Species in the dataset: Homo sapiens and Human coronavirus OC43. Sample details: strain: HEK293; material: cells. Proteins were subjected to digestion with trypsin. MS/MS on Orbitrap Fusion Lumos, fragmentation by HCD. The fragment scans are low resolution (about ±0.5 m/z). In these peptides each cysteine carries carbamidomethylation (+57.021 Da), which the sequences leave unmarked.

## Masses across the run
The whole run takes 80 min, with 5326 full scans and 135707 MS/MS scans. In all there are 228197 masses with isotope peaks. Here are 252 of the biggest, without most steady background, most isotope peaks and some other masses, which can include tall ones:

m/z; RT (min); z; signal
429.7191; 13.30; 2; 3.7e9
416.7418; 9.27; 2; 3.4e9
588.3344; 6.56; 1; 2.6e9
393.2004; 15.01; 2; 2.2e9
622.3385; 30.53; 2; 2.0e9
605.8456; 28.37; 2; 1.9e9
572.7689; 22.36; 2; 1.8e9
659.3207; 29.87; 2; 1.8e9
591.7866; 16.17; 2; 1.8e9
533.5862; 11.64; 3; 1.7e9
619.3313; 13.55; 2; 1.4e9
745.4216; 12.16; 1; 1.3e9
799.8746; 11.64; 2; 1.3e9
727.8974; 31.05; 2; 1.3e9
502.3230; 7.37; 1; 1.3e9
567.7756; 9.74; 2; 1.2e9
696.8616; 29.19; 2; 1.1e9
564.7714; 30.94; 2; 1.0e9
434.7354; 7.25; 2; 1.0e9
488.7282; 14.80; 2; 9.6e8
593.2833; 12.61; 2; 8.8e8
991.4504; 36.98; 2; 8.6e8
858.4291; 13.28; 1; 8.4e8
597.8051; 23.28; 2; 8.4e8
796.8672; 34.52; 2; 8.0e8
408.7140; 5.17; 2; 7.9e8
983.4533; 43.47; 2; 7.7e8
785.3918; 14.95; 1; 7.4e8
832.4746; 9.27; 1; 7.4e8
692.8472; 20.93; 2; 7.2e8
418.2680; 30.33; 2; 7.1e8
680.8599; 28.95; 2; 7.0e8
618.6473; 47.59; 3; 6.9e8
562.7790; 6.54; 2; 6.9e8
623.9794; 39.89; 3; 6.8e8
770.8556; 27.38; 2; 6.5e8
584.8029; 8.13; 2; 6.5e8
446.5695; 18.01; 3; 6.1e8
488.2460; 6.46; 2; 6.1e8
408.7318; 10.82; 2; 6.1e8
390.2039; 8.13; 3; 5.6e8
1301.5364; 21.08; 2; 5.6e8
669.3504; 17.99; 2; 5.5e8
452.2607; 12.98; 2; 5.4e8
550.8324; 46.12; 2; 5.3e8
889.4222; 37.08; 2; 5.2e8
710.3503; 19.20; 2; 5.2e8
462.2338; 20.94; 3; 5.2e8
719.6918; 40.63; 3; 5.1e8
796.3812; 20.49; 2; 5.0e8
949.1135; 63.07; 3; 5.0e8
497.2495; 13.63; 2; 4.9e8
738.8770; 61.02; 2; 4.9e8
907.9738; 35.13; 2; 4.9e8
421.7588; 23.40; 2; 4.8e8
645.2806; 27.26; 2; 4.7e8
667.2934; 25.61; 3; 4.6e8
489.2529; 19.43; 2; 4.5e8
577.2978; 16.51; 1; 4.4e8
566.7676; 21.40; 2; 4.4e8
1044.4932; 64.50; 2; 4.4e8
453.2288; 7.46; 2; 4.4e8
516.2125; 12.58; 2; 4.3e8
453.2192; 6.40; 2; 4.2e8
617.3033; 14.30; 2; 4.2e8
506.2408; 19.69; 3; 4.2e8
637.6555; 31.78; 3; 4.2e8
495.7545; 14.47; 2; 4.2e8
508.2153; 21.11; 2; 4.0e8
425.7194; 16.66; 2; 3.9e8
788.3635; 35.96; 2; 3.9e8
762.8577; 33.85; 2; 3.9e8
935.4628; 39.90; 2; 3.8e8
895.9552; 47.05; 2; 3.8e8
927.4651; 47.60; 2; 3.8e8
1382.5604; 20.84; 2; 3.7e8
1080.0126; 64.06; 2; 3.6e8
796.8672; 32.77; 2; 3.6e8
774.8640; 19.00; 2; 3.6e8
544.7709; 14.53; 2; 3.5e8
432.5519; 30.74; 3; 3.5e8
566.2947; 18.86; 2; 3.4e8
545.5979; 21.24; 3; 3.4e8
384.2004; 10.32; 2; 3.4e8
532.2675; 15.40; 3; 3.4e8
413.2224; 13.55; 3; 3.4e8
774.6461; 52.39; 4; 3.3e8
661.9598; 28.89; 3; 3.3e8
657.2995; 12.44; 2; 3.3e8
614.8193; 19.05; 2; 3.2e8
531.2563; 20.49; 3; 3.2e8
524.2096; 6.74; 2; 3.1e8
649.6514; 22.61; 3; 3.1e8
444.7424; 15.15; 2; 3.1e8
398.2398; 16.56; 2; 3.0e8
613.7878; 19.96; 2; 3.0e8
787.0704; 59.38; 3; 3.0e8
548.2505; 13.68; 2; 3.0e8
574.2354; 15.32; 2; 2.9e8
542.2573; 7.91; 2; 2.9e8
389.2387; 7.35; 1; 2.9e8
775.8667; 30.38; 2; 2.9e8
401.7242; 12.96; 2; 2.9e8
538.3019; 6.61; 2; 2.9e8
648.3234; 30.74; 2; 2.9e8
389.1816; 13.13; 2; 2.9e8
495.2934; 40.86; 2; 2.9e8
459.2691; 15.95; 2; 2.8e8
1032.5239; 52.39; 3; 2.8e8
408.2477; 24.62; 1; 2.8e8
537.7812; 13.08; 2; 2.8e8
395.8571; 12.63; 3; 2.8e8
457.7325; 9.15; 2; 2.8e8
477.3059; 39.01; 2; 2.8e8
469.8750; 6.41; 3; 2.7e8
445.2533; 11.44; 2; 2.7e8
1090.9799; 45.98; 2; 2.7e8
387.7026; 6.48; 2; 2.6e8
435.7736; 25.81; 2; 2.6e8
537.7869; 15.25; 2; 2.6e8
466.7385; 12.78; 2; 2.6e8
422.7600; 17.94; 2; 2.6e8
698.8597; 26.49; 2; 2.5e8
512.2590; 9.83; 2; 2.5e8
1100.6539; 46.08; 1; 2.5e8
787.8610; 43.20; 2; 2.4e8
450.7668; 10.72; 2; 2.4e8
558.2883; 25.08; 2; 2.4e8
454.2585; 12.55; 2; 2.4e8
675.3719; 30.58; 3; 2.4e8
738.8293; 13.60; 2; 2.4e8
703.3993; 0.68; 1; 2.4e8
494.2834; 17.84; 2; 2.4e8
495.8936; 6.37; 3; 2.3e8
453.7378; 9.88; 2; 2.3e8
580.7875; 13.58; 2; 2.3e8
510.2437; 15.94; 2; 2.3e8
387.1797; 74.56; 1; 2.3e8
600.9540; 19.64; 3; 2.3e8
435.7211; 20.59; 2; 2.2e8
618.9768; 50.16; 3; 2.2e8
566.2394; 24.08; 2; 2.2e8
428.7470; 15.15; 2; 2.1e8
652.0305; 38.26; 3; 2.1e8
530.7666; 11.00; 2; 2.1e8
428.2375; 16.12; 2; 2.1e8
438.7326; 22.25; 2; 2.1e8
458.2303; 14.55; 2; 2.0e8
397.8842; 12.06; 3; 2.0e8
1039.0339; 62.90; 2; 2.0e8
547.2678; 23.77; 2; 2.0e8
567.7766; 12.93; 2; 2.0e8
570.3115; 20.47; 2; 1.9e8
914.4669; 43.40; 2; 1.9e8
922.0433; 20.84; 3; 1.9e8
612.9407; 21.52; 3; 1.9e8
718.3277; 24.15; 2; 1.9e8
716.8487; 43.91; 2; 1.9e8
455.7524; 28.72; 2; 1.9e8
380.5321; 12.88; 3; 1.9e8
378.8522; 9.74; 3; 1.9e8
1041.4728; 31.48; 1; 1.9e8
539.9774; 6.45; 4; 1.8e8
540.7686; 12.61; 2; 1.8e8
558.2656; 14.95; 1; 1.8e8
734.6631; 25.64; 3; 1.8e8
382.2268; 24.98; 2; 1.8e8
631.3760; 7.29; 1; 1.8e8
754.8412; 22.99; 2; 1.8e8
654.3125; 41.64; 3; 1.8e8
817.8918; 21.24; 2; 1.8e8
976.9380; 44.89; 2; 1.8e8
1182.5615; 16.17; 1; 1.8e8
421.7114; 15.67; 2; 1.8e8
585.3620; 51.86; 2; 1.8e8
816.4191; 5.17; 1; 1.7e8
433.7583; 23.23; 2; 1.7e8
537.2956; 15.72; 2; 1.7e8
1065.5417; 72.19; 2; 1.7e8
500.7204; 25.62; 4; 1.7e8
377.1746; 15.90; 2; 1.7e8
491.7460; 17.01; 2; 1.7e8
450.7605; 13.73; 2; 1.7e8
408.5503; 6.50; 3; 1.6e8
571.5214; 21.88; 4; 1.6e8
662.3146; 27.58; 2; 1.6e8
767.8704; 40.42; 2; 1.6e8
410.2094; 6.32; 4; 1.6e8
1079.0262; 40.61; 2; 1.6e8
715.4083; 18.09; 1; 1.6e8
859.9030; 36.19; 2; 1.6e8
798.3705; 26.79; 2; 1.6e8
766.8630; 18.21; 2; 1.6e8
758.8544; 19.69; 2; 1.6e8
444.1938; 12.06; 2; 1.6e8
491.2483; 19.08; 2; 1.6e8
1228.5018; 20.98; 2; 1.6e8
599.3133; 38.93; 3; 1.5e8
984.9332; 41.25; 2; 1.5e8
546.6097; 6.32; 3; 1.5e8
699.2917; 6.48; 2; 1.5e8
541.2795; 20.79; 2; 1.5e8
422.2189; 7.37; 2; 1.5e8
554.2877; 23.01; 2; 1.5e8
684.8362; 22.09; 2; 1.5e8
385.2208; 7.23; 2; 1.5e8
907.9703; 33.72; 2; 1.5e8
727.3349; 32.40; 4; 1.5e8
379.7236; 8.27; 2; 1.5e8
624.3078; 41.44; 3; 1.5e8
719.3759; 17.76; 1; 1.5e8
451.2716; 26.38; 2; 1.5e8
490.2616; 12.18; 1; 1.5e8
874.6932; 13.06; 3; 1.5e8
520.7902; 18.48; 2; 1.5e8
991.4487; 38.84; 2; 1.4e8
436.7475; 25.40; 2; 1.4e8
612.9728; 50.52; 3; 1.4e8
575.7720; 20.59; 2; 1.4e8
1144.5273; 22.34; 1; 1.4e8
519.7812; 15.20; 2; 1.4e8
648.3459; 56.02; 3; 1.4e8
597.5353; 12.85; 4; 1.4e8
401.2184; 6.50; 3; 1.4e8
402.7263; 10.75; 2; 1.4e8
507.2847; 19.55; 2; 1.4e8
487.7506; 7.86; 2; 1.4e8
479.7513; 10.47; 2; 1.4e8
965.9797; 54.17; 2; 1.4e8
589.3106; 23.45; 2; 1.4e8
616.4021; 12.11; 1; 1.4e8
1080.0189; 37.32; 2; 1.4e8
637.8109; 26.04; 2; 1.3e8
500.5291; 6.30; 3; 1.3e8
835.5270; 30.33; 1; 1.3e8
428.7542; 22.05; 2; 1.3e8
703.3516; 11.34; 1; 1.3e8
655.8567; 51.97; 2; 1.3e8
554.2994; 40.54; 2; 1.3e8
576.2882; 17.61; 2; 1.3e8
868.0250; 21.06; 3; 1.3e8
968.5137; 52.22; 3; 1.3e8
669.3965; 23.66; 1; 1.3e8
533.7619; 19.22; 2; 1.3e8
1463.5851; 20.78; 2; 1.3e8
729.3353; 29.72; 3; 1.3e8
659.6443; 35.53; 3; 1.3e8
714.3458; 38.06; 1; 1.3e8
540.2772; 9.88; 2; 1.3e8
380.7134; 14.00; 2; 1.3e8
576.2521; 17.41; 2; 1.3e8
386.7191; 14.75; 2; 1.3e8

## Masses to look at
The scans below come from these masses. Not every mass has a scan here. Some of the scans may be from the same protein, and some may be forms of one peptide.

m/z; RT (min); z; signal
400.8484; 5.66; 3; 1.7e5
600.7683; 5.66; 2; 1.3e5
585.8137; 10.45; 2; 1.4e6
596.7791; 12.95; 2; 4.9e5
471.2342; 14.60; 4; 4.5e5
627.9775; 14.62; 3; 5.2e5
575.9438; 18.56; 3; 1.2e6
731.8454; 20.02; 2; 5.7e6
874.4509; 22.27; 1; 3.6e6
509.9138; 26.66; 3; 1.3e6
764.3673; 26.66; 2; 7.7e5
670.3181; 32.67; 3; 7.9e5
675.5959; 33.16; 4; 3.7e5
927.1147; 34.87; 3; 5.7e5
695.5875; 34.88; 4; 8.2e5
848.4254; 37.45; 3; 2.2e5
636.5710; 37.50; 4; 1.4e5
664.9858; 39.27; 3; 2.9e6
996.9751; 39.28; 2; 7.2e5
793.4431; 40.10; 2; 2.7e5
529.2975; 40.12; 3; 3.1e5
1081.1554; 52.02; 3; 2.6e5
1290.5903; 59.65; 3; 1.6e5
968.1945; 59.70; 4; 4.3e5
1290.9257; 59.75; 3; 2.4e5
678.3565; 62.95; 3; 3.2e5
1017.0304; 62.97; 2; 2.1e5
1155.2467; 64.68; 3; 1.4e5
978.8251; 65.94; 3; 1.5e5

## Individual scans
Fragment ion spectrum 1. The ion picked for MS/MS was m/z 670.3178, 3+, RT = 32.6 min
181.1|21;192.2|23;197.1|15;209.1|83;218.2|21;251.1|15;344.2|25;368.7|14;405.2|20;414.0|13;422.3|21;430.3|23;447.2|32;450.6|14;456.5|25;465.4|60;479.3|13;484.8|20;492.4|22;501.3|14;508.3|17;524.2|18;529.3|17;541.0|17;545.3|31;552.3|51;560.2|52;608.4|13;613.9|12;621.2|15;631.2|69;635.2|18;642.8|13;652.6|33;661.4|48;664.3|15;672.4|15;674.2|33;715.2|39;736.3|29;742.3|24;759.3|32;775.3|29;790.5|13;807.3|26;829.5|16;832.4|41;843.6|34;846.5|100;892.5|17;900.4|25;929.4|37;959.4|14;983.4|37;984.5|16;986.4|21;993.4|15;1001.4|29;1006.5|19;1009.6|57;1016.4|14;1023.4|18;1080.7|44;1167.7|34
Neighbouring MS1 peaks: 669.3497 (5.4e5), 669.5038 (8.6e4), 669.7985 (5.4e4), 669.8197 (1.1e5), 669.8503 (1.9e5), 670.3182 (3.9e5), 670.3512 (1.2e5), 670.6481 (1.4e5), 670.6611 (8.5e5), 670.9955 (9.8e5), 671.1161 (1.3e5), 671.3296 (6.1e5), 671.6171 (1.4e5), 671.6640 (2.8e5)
Interpreted peaks:
430.3	y4
545.3	y5
674.2	y6
775.3	y7
832.4	y8
929.4	y9
465.4	y9^2+
986.4	y10
181.1	b3^2+
508.3	b4
621.2	b5
736.3	b6
368.7	b6^2+
807.3	b7
1023.4	b9
541.0	b10^2+
790.5	b15^2+
484.8	y10-H2O^2+
742.3	y15-H2O^2+
344.2	b3-NH3
664.3	precursor-H2O^3+
Best hit: RFGM(+15.99)LDATDGPGTEDAALR
Chance of being right: 0.99
Source protein: Myosin phosphatase Rho-interacting protein (MPRIP, Q6WCQ1)

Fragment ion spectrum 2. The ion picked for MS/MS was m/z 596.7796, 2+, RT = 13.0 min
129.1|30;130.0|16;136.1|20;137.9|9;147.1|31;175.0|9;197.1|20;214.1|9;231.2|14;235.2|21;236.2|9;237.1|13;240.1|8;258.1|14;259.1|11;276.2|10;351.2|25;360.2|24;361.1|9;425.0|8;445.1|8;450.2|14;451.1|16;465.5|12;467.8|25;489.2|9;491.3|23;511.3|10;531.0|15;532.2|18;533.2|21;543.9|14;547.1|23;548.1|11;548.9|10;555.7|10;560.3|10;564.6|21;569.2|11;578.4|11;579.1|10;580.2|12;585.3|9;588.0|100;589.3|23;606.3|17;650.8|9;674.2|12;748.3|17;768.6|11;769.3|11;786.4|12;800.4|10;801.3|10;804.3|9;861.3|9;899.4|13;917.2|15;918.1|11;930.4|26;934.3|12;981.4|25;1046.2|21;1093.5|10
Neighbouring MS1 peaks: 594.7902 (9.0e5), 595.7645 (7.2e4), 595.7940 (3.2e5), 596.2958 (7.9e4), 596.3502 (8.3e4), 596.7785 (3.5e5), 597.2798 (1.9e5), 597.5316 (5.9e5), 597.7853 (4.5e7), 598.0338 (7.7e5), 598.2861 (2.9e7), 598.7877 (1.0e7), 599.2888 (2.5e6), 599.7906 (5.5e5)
Interpreted peaks:
147.1	y1
276.2	y2
674.2	y5
934.3	y7
467.8	y7^2+
532.2	y8^2+
804.3	b6
917.2	b7
1046.2	b8
129.1	y1-H2O
588.0	precursor-H2O^2+
918.1	b7 M+1
Best hit: EEMERELEK
Chance of being right: 0.99
Source protein: Myosin phosphatase Rho-interacting protein (MPRIP, Q6WCQ1)

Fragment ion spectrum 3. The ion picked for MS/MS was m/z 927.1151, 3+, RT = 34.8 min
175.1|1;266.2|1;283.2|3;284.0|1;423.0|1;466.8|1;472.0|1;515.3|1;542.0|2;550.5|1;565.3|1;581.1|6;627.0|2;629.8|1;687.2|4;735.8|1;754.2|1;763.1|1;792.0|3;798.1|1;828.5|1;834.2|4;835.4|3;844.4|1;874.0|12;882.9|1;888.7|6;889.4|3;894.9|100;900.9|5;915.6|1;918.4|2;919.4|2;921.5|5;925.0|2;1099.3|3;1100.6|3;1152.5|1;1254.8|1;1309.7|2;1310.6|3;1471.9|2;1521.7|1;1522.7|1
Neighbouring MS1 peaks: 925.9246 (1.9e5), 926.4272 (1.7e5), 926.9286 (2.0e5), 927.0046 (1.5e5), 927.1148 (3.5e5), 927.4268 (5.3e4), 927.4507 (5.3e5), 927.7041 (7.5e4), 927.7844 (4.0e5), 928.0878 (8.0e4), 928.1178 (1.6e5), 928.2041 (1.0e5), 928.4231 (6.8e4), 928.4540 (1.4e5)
Interpreted peaks:
283.2	y4^2+
1100.6	y9
834.2	b7
1099.3	b10
1521.7	b14
844.4	y7-H3PO4
581.1	y11-H3PO4^2+
792.0	y15-H3PO4^2+
894.9	precursor-H3PO4^3+
835.4	b7 M+1
1522.7	b14 M+1
Best hit: RDFTNEAPPAPLPDASASPLS(+79.97)PHRR
Chance of being right: 0.75
Could also be: RDFTNEAPPAPLPDASAS(+79.97)PLSPHRR (0.20)
Same sequence; the site is what is uncertain.
Source protein: Myosin phosphatase Rho-interacting protein (MPRIP, Q6WCQ1)

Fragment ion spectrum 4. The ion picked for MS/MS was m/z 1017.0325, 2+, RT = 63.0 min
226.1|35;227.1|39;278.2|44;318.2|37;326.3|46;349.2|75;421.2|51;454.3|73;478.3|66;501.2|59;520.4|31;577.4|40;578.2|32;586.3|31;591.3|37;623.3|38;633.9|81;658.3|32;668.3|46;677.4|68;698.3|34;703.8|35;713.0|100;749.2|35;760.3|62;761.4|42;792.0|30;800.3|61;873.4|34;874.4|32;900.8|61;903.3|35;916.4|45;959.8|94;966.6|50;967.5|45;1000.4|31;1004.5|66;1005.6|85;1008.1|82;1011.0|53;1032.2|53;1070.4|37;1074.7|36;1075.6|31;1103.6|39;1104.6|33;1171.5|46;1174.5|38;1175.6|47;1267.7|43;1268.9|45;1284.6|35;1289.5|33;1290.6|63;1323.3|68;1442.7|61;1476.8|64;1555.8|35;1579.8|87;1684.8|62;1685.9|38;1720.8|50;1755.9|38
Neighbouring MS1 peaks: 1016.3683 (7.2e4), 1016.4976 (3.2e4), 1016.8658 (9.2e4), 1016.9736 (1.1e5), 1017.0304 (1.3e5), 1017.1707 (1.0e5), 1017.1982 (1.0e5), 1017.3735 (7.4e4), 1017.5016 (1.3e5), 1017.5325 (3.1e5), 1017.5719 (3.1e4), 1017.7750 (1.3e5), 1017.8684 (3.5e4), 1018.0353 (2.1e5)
Interpreted peaks:
278.2	y2
349.2	y3
478.3	y4
591.3	y5
749.2	y7
668.3	y13^2+
959.8	y18^2+
698.3	b6
1070.4	b10
1171.5	b11
1284.6	b12
1442.7	b14
1555.8	b15
1684.8	b16
1755.9	b17
1008.1	precursor-H2O^2+
1685.9	b16 M+1
Best hit: DRLLAEETAATISAIEAMK
Chance of being right: 0.99
Source protein: Myosin phosphatase Rho-interacting protein (MPRIP, Q6WCQ1)

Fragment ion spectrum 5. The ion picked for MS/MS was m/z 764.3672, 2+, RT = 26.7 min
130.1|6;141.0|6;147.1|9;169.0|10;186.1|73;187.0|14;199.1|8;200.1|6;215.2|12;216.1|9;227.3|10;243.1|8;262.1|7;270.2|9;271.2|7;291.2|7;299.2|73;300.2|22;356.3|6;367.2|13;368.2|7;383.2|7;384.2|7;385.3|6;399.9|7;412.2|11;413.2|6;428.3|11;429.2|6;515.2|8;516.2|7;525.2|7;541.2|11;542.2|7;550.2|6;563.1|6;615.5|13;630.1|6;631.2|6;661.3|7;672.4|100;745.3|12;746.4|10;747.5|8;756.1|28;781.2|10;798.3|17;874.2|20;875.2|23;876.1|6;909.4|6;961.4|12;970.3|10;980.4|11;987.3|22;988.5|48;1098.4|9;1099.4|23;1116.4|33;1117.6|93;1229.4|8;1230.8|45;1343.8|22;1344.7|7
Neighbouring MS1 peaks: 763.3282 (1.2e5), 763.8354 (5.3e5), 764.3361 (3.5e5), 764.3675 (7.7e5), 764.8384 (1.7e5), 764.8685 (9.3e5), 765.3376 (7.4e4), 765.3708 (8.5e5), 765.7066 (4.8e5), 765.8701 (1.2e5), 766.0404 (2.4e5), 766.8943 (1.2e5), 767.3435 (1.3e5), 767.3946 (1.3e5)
Interpreted peaks:
147.1	y1
291.2	y3
428.3	y4
515.2	y5
630.1	y6
745.3	y7
874.2	y8
987.3	y9
1116.4	y10
1229.4	y11
615.5	y11^2+
186.1	b2
299.2	b3
412.2	b4
541.2	b5
130.1	y1-NH3
970.3	y9-NH3
1098.4	y10-H2O
1099.4	y10-NH3
169.0	b2-NH3
384.2	a4
Best hit: ANLIELEDDSHSGK
Chance of being right: 0.99
Source protein: Kinase D-interacting substrate of 220 kDa (KIDINS220, Q9ULH0)

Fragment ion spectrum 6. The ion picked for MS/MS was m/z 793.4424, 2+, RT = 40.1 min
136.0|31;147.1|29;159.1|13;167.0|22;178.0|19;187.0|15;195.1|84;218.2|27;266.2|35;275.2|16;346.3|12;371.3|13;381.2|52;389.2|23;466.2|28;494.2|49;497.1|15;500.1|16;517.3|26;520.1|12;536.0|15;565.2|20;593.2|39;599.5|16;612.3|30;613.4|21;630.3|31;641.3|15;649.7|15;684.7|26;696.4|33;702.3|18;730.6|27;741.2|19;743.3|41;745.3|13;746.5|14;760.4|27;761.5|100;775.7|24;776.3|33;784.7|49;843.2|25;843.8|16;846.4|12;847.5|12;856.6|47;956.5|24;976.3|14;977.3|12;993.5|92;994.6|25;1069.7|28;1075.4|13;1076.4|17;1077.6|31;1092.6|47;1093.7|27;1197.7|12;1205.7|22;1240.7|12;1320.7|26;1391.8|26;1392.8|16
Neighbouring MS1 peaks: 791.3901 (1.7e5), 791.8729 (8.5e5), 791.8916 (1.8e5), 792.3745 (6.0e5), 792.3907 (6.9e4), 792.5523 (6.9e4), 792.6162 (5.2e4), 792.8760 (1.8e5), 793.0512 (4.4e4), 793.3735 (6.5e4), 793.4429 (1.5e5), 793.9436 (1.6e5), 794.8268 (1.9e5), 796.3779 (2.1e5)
Interpreted peaks:
147.1	y1
218.2	y2
275.2	y3
389.2	y4
517.3	y5
630.3	y6
743.3	y7
856.6	y8
993.5	y9
1092.6	y10
1205.7	y11
1320.7	y12
1391.8	y13
696.4	y13^2+
195.1	b2
266.2	b3
381.2	b4
494.2	b5
593.2	b6
956.5	b9
1069.7	b10
1197.7	b11
599.5	b11^2+
371.3	y4-H2O
612.3	y6-H2O
167.0	a2
466.2	a5
565.2	a6
784.7	precursor-H2O^2+
994.6	y9 M+1
1093.7	y10 M+1
1392.8	y13 M+1
Best hit: GHADIVHLLLQNGAK
Chance of being right: 0.99
Source protein: Kinase D-interacting substrate of 220 kDa (KIDINS220, Q9ULH0)

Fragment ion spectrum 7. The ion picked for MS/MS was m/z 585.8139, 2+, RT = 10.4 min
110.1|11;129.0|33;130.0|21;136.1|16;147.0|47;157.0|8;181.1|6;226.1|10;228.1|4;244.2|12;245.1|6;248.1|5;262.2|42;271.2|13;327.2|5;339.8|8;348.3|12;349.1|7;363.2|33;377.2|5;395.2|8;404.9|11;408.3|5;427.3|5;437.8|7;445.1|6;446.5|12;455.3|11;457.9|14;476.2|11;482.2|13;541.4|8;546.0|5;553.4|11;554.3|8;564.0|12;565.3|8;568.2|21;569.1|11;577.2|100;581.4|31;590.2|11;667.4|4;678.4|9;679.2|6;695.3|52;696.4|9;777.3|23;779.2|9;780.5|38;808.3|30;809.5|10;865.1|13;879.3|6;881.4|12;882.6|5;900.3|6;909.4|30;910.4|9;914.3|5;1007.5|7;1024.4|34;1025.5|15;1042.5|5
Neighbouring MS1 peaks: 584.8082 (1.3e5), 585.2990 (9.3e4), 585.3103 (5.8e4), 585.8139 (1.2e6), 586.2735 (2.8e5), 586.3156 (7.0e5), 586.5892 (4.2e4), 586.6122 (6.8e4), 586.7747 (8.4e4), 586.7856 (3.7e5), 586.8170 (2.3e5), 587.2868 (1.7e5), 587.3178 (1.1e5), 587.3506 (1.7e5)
Interpreted peaks:
147.0	y1
262.2	y2
363.2	y3
476.2	y4
590.2	y5
900.3	y8
271.2	b2
482.2	b4
581.4	b5
695.3	b6
348.3	b6^2+
808.3	b7
404.9	b7^2+
909.4	b8
455.3	b8^2+
1024.4	b9
244.2	y2-H2O
678.4	b6-NH3
1007.5	b9-NH3
129.0	a1
667.4	a6
881.4	a8
577.2	precursor-H2O^2+
696.4	b6 M+1
809.5	b7 M+1
910.4	b8 M+1
1025.5	b9 M+1
Best hit: RNPNVNLTDK
Chance of being right: 0.99
Source protein: Kinase D-interacting substrate of 220 kDa (KIDINS220, Q9ULH0)

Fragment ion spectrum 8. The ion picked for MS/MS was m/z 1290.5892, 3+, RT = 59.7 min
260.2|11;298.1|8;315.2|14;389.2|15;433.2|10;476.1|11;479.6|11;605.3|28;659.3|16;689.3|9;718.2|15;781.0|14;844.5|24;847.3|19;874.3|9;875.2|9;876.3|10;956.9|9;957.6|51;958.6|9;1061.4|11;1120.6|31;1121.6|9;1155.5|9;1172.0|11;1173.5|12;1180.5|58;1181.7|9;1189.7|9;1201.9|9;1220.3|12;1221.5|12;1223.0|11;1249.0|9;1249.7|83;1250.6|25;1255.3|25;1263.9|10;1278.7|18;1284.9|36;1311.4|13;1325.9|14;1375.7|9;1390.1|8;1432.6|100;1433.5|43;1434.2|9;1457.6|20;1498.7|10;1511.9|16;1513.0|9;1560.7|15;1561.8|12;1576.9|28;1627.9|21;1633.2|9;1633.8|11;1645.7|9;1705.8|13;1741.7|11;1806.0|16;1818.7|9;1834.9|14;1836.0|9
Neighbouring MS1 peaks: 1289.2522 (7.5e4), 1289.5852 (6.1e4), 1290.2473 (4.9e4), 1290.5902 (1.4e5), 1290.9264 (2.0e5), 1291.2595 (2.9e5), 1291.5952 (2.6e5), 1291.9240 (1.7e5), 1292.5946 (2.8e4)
Interpreted peaks:
260.2	y2
389.2	y3
605.3	y5
847.3	y7
1432.6	y12
1560.7	y13
781.0	y13^2+
1311.4	y21^2+
1375.7	y22^2+
1457.6	y23^2+
1189.7	y29^3+
433.2	b3
659.3	b5
844.5	b7
957.6	b8
479.6	b8^2+
1120.6	b9
1249.7	b10
1705.8	b14
1834.9	b15
1155.5	b18^2+
1325.9	b21^2+
1390.1	b22^2+
1633.2	b26^2+
1741.7	b28^2+
1806.0	b29^2+
874.3	y21^3+ or y14^2+
1576.9	b25^2+ or b13
1284.9	precursor-H2O^3+
958.6	b8 M+1
1121.6	b9 M+1
1250.6	b10 M+1
1433.5	y12 M+1
1561.8	y13 M+1
1836.0	b15 M+1
Best hit: RFEIINAIYEPTEEECEWKPDEEDEISEELK
Chance of being right: 0.99
Source protein: Nucleosome assembly protein 1-like 1 (NAP1L1, P55209)

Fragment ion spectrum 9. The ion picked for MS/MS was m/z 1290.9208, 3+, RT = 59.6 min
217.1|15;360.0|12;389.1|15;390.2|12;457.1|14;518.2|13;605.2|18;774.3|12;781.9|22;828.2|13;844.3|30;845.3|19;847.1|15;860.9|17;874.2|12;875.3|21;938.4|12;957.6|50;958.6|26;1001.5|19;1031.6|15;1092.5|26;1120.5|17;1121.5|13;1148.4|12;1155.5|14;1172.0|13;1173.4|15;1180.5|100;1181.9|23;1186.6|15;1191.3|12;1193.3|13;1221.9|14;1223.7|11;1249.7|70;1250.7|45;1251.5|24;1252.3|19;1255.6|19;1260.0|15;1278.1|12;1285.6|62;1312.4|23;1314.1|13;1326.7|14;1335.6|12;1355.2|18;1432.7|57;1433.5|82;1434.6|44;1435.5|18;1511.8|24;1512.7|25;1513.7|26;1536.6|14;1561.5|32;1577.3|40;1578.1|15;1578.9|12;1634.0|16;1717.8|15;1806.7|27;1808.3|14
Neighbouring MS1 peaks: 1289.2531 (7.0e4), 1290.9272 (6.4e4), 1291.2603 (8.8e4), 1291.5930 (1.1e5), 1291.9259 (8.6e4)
Against scan 8, the neutral mass is about 0.99 Da heavier. Recurring here: that scan's y3, y5 and y12.
Interpreted peaks:
389.1	y3
518.2	y4
605.2	y5
360.0	y6^2+
1335.6	y11
1432.7	y12
874.2	y14^2+
938.4	y15^2+
1513.7	y24^2+
217.1	b3^2+
774.3	b6
1512.7	b24^2+
1577.3	b25^2+
1634.0	b26^2+
1806.7	b29^2+
Best hit: RFEIIN(+0.98)AIYEPTEEECEWKPDEEDEISEELK
Chance of being right: 0.85
Source protein: Nucleosome assembly protein 1-like 1 (NAP1L1, P55209)

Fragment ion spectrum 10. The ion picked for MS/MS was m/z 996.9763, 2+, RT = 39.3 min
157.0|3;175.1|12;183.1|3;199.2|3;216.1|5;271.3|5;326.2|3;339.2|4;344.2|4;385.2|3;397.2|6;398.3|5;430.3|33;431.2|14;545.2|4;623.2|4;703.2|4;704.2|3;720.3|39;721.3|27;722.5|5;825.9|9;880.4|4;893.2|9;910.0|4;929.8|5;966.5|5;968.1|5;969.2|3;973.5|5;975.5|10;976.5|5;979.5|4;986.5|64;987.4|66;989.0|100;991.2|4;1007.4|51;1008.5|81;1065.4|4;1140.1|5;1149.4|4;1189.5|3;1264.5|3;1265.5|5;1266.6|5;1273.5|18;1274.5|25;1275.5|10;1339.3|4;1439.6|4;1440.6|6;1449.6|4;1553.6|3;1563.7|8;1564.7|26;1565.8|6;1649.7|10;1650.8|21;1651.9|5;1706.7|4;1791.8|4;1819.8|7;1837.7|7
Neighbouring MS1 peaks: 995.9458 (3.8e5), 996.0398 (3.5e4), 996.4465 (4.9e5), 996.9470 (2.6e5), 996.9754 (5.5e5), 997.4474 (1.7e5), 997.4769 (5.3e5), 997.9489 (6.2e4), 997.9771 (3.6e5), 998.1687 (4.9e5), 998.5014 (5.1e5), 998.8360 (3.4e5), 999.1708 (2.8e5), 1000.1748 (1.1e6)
Compared with scan 1, this peptide measures about 15.99 Da lighter. The peaks in common include that scan's y4, y5 and y10. Moved by the same mass: that scan's b6 to 720.3, b9 to 1007.4.
Interpreted peaks:
175.1	y1
430.3	y4
545.2	y5
986.5	y10
1273.5	y13
720.3	b6
1007.4	b9
1563.7	b15
157.0	y1-H2O
271.3	y2-NH3
1819.8	y18-NH3
344.2	b3-NH3
703.2	b6-NH3
979.5	a9
Best hit: RFGMLDATDGPGTEDAALR
Chance of being right: 0.90
Source protein: Myosin phosphatase Rho-interacting protein (MPRIP, Q6WCQ1)

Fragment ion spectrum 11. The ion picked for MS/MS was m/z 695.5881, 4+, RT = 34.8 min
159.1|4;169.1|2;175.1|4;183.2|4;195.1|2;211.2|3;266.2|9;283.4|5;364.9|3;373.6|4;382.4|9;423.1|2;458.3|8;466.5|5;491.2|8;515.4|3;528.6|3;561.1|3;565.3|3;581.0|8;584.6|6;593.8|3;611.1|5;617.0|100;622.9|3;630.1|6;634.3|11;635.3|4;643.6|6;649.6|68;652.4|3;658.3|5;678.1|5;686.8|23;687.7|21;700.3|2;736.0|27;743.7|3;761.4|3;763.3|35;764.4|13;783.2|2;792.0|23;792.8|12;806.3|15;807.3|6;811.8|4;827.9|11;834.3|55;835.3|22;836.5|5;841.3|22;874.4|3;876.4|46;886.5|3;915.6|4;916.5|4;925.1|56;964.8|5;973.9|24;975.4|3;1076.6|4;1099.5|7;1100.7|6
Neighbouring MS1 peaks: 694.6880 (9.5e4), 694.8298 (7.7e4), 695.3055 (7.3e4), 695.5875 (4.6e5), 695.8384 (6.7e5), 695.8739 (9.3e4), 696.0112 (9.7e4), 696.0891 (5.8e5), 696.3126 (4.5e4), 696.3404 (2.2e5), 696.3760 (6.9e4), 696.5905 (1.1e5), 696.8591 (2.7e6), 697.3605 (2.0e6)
Interpreted peaks:
175.1	y1
565.3	y4
652.4	y5
736.0	y13^2+
841.3	y15^2+
925.1	y17^2+
973.9	y18^2+
649.6	y18^3+
634.3	b5
763.3	b6
382.4	b6^2+
834.3	b7
1099.5	b10
761.4	b14^2+
581.0	y11-H3PO4^2+
686.8	y13-H3PO4^2+
792.0	y15-H3PO4^2+
827.9	y16-H3PO4^2+
806.3	a7
617.0	y17^3+ or y18-H3PO4^3+
764.4	b6 M+1
835.3	b7 M+1
Best hit: RDFTNEAPPAPLPDASAS(+79.97)PLSPHRR
Chance of being right: 0.65
Could also be: RDFTNEAPPAPLPDASASPLS(+79.97)PHRR (0.15); RDFTNEAPPAPLPDAS(+79.97)ASPLSPHRR (0.05)
Same sequence; the site is what is uncertain.
Source protein: Myosin phosphatase Rho-interacting protein (MPRIP, Q6WCQ1)

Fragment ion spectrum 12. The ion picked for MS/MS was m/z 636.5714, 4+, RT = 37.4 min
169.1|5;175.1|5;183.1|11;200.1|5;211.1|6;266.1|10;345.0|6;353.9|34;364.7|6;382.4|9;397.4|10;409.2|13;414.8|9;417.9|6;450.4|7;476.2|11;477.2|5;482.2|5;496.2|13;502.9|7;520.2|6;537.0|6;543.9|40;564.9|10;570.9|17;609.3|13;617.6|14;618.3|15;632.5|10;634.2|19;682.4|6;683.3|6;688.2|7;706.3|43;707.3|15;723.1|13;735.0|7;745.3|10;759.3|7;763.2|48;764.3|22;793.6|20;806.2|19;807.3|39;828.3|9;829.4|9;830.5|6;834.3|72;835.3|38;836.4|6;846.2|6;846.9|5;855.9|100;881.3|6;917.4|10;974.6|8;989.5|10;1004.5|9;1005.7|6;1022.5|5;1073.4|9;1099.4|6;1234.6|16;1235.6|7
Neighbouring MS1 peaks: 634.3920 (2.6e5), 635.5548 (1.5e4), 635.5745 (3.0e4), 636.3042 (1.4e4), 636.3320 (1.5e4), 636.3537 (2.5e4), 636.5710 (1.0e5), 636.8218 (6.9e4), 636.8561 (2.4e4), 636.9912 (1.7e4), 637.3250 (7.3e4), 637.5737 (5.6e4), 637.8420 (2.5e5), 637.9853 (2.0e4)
Interpreted peaks:
175.1	y1
409.2	y3
496.2	y4
609.3	y5
706.3	y6
353.9	y6^2+
397.4	y7^2+
1022.5	y10
1234.6	y12
617.6	y12^2+
723.1	y14^2+
482.2	y14^3+
807.3	y16^2+
855.9	y17^2+
570.9	y17^3+
520.2	b4
634.2	b5
763.2	b6
382.4	b6^2+
834.3	b7
1099.4	b10
1004.5	y10-H2O
745.3	b6-H2O
476.2	y9^2+ or y14-H2O^3+
707.3	y6 M+1
764.3	b6 M+1
835.3	b7 M+1
1005.7	y10-H2O M+1
1235.6	y12 M+1
Best hit: RDFTNEAPPAPLPDASASPLSPHR
Chance of being right: 0.99
Source protein: Myosin phosphatase Rho-interacting protein (MPRIP, Q6WCQ1)

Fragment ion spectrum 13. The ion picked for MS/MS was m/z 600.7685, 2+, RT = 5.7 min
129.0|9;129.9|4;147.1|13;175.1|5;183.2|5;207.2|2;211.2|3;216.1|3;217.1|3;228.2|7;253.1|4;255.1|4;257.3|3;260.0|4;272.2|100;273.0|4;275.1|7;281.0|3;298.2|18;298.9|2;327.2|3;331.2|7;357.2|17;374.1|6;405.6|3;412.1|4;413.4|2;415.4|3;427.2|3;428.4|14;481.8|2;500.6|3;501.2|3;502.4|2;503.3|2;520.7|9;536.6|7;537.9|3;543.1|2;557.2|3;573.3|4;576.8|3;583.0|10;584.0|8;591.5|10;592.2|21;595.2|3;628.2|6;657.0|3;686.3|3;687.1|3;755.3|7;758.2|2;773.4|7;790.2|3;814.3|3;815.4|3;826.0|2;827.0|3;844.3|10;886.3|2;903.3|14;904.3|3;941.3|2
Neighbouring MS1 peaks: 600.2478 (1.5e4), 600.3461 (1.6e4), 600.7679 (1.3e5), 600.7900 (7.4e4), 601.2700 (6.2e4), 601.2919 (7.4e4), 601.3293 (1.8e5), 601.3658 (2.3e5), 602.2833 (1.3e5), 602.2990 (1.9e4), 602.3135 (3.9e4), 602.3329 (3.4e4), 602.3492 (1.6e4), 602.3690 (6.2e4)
Interpreted peaks:
147.1	y1
357.2	y3
573.3	y5
903.3	y8
520.7	y9^2+
298.2	b2
412.1	b3
628.2	b5
844.3	b7
941.3	b8
129.0	y1-H2O
591.5	precursor-H2O^2+
904.3	y8 M+1
Best hit: CHNTDSEPLK
Chance of being right: 0.99
Source protein: Transcription termination factor 1, mitochondrial (MTERF1, Q99551)

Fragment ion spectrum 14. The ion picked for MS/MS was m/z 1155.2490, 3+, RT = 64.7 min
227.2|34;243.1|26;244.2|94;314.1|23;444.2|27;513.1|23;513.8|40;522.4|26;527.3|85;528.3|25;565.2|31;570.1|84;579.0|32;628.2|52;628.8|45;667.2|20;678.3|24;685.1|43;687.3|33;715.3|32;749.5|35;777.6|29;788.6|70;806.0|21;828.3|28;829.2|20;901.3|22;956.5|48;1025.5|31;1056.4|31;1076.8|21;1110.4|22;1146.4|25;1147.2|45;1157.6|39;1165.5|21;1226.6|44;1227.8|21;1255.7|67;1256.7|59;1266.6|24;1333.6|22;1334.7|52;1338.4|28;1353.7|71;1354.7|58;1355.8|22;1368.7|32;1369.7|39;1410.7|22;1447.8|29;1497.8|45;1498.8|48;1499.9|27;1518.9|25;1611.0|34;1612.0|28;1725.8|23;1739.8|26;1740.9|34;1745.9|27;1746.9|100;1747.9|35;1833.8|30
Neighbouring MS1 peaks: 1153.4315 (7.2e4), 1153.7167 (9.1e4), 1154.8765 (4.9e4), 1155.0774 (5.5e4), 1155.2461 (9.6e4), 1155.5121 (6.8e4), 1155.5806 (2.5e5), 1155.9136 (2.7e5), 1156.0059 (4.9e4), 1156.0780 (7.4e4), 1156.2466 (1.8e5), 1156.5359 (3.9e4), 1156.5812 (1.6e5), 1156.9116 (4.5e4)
Interpreted peaks:
244.2	y2
527.3	y5
687.3	y6
1165.5	y10
1266.6	y11
1353.7	y12
715.3	b6
828.3	b7
956.5	b8
522.4	b9^2+
579.0	b10^2+
1255.7	b11
1368.7	b12
685.1	b12^2+
1497.8	b13
749.5	b13^2+
806.0	b14^2+
1739.8	b15
1056.4	b19^2+
227.2	y2-NH3
1025.5	b9-H2O
1611.0	b29^2+ or b14
528.3	y5 M+1
1256.7	b11 M+1
1354.7	y12 M+1
1498.8	b13 M+1
1740.9	b15 M+1
Best hit: RITDNDIQSLVLEIEGTNVSTTYITCPADPK
Chance of being right: 0.99
Source protein: Cilia- and flagella-associated protein 20 (CFAP20, Q9Y6A4)

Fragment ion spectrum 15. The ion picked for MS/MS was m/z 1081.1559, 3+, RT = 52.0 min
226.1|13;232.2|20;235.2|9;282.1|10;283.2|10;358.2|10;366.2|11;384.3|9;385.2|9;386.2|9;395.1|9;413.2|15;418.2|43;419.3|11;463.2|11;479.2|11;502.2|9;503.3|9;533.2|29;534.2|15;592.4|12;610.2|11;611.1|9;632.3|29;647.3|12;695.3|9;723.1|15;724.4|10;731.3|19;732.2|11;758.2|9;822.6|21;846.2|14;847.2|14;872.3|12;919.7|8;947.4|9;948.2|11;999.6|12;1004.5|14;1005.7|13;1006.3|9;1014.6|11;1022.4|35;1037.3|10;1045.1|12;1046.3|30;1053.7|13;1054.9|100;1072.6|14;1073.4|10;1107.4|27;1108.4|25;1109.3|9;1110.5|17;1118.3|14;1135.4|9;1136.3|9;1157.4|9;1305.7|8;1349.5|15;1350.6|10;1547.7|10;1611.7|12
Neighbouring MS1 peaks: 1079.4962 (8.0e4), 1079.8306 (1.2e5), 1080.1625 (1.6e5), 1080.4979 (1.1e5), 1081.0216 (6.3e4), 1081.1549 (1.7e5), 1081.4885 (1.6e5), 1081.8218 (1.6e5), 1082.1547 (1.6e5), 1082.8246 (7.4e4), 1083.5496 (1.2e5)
Interpreted peaks:
232.2	y2
418.2	y4
533.2	y5
632.3	y6
731.3	y7
366.2	y7^2+
947.4	y9
1107.4	y10
1349.5	y12
1110.5	y20^2+
235.2	b2
463.2	b4
592.4	b5
723.1	b6
1022.4	b9
1135.4	b10
1305.7	b23^2+
1045.1	y19-H2O^2+
695.3	a6
419.3	y4 M+1
732.2	y7 M+1
1350.6	y12 M+1
Best hit: YALDEMPTTLPQGTINM(+15.99)NQCTDVVDGEGR
Chance of being right: 0.99
Source protein: Myosin phosphatase Rho-interacting protein (MPRIP, Q6WCQ1)

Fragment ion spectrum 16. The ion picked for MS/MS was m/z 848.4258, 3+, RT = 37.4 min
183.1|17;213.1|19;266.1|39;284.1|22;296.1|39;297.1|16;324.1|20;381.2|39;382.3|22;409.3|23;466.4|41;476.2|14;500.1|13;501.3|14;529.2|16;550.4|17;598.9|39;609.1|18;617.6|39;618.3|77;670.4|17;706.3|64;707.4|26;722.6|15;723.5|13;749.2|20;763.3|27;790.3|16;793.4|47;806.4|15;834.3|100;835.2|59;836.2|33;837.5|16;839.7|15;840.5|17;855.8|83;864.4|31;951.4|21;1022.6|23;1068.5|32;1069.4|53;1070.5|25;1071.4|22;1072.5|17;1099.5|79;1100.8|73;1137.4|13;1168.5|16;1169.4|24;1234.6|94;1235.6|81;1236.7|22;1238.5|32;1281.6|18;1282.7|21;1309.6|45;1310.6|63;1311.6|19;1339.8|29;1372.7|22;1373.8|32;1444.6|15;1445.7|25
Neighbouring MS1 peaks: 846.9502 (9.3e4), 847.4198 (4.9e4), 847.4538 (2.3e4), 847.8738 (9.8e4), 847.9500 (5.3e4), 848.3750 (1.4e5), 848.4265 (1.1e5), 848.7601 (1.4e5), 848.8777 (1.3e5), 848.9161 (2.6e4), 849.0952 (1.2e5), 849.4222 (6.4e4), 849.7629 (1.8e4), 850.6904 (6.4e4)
The same neutral mass as scan 12, at another charge and at about the same time. The peaks in common include scan 12's b6, b7, b10, y3, y6, y10, y12 and y17^2+.
Interpreted peaks:
409.3	y3
706.3	y6
793.4	y7
864.4	y8
951.4	y9
1022.6	y10
1137.4	y11
1234.6	y12
618.3	y12^2+
1444.6	y14
855.8	y17^2+
763.3	b6
834.3	b7
466.4	b8^2+
1099.5	b10
550.4	b10^2+
598.9	b11^2+
1309.6	b12
840.5	b16^2+
1068.5	b21^2+
1168.5	a11
707.4	y6 M+1
835.2	b7 M+1
1235.6	y12 M+1
Best hit: RDFTNEAPPAPLPDASASPLSPHR
Chance of being right: 0.99
Source protein: Myosin phosphatase Rho-interacting protein (MPRIP, Q6WCQ1)

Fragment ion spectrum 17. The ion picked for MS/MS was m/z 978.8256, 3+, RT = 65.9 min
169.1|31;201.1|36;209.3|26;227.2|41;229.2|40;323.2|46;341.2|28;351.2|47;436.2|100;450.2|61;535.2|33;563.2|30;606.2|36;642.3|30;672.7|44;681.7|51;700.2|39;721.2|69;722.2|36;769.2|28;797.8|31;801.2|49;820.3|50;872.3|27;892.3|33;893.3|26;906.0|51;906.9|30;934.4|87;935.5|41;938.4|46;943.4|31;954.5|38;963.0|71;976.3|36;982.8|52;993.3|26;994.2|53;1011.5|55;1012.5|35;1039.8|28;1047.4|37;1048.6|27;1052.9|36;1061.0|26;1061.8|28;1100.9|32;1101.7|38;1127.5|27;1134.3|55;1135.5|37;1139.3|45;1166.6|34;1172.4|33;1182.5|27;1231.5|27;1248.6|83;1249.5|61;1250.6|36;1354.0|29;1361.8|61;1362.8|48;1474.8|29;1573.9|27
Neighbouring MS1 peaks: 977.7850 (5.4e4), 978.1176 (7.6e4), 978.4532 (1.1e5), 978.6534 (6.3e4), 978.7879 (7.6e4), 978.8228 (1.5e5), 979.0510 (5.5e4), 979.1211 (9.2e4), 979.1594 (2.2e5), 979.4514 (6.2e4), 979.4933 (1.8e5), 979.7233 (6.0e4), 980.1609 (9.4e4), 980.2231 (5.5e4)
Interpreted peaks:
436.2	y3
535.2	y4
606.2	y5
721.2	y6
820.3	y7
934.4	y8
1047.4	y9
1248.6	y11
1474.8	y13
963.0	y18^2+
642.3	b6
1011.5	b11
1231.5	y11-NH3
769.2	b8-NH3
1361.8	y12 or b15
1573.9	y14 or b17
722.2	y6 M+1
935.5	y8 M+1
1012.5	b11 M+1
1048.6	y9 M+1
1249.5	y11 M+1
Best hit: DQNNGLGSGPAPGPVVLLNSLNVDAVCEK
Chance of being right: 0.99
Source protein: a variant or close relative of Kinase D-interacting substrate of 220 kDa (KIDINS220, Q9ULH0)

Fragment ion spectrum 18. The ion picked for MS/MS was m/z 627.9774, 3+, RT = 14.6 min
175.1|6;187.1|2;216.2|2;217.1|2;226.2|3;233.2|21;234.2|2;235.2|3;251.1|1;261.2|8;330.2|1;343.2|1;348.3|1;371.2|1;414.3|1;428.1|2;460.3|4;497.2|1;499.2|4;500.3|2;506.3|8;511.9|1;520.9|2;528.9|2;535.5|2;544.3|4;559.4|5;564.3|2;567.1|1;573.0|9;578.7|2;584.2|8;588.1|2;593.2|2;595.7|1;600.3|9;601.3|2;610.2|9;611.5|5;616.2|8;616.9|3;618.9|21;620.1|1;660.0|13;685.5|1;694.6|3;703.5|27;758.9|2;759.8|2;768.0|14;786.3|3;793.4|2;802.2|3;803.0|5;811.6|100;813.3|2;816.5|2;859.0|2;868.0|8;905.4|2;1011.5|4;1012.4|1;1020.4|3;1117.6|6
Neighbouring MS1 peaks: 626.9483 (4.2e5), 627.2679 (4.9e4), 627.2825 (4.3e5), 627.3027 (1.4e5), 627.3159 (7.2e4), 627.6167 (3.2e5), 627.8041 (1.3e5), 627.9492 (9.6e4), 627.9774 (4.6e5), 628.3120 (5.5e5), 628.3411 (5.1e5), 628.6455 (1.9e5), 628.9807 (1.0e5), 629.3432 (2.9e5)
Interpreted peaks:
175.1	y1
499.2	y4
544.3	y10^2+
573.0	y11^2+
616.2	y12^2+
660.0	y13^2+
703.5	y14^2+
768.0	y15^2+
811.6	y16^2+
868.0	y17^2+
261.2	b2
610.2	y5-H2O
618.9	b13-H2O^2+
233.2	a2
500.3	y4 M+1
Best hit: FLSESSSGPAPHGEPARR
Chance of being right: 0.99
Source protein: Kinase D-interacting substrate of 220 kDa (KIDINS220, Q9ULH0)

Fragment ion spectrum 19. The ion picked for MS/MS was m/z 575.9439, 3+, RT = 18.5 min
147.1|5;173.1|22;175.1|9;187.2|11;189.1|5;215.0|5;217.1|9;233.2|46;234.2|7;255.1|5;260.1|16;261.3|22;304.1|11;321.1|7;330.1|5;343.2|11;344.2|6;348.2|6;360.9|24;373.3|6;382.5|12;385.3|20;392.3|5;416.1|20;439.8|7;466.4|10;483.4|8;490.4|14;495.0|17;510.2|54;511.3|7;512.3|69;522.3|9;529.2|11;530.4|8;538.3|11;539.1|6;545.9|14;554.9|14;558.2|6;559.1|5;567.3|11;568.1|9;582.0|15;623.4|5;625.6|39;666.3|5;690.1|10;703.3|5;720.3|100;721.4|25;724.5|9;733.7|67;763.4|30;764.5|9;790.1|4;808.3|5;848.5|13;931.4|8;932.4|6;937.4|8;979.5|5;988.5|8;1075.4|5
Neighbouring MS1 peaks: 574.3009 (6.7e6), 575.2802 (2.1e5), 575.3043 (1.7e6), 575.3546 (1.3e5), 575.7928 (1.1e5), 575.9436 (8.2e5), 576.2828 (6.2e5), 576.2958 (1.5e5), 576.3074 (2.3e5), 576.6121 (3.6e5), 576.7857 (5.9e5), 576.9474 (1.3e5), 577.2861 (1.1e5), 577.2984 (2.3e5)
Compared with scan 18, this peptide measures about 156.10 Da lighter. Recurring here: scan 18's b2 and y1. Shifted by that mass, divided by the ion's charge: scan 18's y4 to 343.2 (y3 here), y10^2+ to 466.4 (y9^2+ here), y11^2+ to 495.0 (y10^2+ here), y12^2+ to 538.3 (y11^2+ here), y13^2+ to 582.0 (y12^2+ here).
Interpreted peaks:
175.1	y1
343.2	y3
529.2	y5
666.3	y6
763.4	y7
931.4	y9
466.4	y9^2+
988.5	y10
495.0	y10^2+
1075.4	y11
538.3	y11^2+
582.0	y12^2+
625.6	y13^2+
690.1	y14^2+
733.7	y15^2+
790.1	y16^2+
261.3	b2
348.2	b3
512.3	y5-NH3
724.5	y15-H2O^2+
720.3	b7-H2O
233.2	a2
623.4	a6
382.5	y7^2+ or y12-H2O^3+
721.4	b7-H2O M+1
764.5	y7 M+1
932.4	y9 M+1
Best hit: FLSESSSGPAPHGEPAR
Chance of being right: 0.99
Source protein: Kinase D-interacting substrate of 220 kDa (KIDINS220, Q9ULH0)

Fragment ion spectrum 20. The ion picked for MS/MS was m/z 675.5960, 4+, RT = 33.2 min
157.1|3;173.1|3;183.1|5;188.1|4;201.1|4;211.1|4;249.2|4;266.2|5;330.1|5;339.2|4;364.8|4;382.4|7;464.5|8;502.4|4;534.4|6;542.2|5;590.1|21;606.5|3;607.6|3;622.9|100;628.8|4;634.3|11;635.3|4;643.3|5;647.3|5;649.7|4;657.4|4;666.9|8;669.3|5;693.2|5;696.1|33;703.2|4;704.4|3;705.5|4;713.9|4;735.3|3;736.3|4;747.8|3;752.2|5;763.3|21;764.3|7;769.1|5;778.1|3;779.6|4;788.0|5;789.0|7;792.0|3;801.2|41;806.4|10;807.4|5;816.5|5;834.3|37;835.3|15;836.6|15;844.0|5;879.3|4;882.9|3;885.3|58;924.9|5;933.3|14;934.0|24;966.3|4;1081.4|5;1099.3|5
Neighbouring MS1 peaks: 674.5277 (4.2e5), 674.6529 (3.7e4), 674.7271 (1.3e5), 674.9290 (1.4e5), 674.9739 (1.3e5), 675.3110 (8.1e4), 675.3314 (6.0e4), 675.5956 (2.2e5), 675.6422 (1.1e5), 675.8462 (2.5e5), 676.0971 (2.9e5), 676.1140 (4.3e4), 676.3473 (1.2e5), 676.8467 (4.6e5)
Compared with scan 12, this peptide measures about 156.10 Da heavier. The peaks in common include scan 12's b6 and b7. Moved by the same mass, divided by the ion's charge: scan 12's y12^2+ to 696.1 (y13^2+ here), y14^2+ to 801.2 (y15^2+ here), y16^2+ to 885.3 (y17^2+ here), y17^3+ to 622.9 (y18^3+ here).
Interpreted peaks:
647.3	y12^2+
696.1	y13^2+
801.2	y15^2+
836.6	y16^2+
885.3	y17^2+
933.3	y18^2+
622.9	y18^3+
763.3	b6
834.3	b7
806.4	a7
634.3	b5 or y5-H2O
764.3	b6 M+1
835.3	b7 M+1
Best hit: RDFTNEAPPAPLPDASASPLSPHRR
Chance of being right: 0.90
Source protein: Myosin phosphatase Rho-interacting protein (MPRIP, Q6WCQ1)

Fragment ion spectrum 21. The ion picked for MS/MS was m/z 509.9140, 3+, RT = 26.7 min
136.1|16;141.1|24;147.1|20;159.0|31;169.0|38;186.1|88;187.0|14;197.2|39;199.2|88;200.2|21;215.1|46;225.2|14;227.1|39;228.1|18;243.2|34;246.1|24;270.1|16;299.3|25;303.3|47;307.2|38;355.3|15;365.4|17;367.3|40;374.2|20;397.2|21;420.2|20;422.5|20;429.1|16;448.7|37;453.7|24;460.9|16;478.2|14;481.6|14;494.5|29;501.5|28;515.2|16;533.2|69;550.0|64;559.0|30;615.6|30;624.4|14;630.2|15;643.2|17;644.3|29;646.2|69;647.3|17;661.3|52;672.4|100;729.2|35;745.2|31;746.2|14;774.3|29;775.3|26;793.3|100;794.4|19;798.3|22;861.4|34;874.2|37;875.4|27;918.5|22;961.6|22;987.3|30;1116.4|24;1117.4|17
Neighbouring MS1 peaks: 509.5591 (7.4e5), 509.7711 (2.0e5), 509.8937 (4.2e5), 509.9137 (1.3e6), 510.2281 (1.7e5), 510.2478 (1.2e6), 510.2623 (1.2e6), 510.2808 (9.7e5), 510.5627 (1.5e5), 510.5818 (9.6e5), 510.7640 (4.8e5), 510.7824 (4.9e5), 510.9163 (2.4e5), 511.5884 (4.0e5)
Same neutral mass as scan 5, at another charge and at about the same time. Shared peaks include that scan's y1, y5, y6, y7, y8, y9, y10 and y11^2+.
Interpreted peaks:
147.1	y1
515.2	y5
630.2	y6
745.2	y7
874.2	y8
987.3	y9
494.5	y9^2+
1116.4	y10
559.0	y10^2+
615.6	y11^2+
729.2	y13^2+
299.3	b3
186.1	b2 or y2-H2O
746.2	y7 M+1
1117.4	y10 M+1
Best hit: ANLIELEDDSHSGK
Chance of being right: 0.99
Source protein: Kinase D-interacting substrate of 220 kDa (KIDINS220, Q9ULH0)

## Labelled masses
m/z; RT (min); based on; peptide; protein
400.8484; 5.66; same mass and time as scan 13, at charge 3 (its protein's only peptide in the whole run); CHNTDSEPLK; MTERF1 (rests on one peptide)
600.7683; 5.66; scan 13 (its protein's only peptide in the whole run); CHNTDSEPLK; MTERF1 (rests on one peptide)
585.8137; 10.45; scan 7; RNPNVNLTDK; KIDINS220
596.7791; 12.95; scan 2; EEMERELEK; MPRIP
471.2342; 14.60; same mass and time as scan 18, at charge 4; FLSESSSGPAPHGEPARR; KIDINS220
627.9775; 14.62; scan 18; FLSESSSGPAPHGEPARR; KIDINS220
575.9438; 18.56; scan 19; FLSESSSGPAPHGEPAR; KIDINS220
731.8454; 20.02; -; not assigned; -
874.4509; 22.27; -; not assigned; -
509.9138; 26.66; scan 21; ANLIELEDDSHSGK; KIDINS220
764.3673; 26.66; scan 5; ANLIELEDDSHSGK; KIDINS220
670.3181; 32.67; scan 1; RFGM(+15.99)LDATDGPGTEDAALR; MPRIP
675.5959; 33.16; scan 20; RDFTNEAPPAPLPDASASPLSPHRR; MPRIP
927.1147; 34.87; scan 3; RDFTNEAPPAPLPDASASPLS(+79.97)PHRR (site uncertain); MPRIP
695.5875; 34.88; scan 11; RDFTNEAPPAPLPDASAS(+79.97)PLSPHRR (site uncertain); MPRIP
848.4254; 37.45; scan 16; RDFTNEAPPAPLPDASASPLSPHR; MPRIP
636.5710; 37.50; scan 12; RDFTNEAPPAPLPDASASPLSPHR; MPRIP
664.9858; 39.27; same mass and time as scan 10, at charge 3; RFGMLDATDGPGTEDAALR; MPRIP
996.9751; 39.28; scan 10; RFGMLDATDGPGTEDAALR; MPRIP
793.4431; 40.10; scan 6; GHADIVHLLLQNGAK; KIDINS220
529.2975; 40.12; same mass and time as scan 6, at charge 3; GHADIVHLLLQNGAK; KIDINS220
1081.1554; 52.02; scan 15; YALDEMPTTLPQGTINM(+15.99)NQCTDVVDGEGR; MPRIP
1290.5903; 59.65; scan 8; RFEIINAIYEPTEEECEWKPDEEDEISEELK; NAP1L1
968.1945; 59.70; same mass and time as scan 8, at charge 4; RFEIINAIYEPTEEECEWKPDEEDEISEELK; NAP1L1
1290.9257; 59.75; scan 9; RFEIIN(+0.98)AIYEPTEEECEWKPDEEDEISEELK; NAP1L1
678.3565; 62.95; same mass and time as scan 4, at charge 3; DRLLAEETAATISAIEAMK; MPRIP
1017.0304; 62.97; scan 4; DRLLAEETAATISAIEAMK; MPRIP
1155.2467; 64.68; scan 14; RITDNDIQSLVLEIEGTNVSTTYITCPADPK; CFAP20
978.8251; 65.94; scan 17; DQNNGLGSGPAPGPVVLLNSLNVDAVCEK; a variant or close relative of KIDINS220

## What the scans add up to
- Scans 1, 2, 3, 4, 10, 11, 12, 15, 16 and 20: 6 peptides of Myosin phosphatase Rho-interacting protein (MPRIP, Q6WCQ1). These scans cover residues 84-112, 345-369, 595-613, 758-776 and 781-789 of its 1025 residues.
- Scans 5, 6, 7, 17, 18, 19 and 21: 6 peptides of Kinase D-interacting substrate of 220 kDa (KIDINS220, Q9ULH0) or of its close relatives.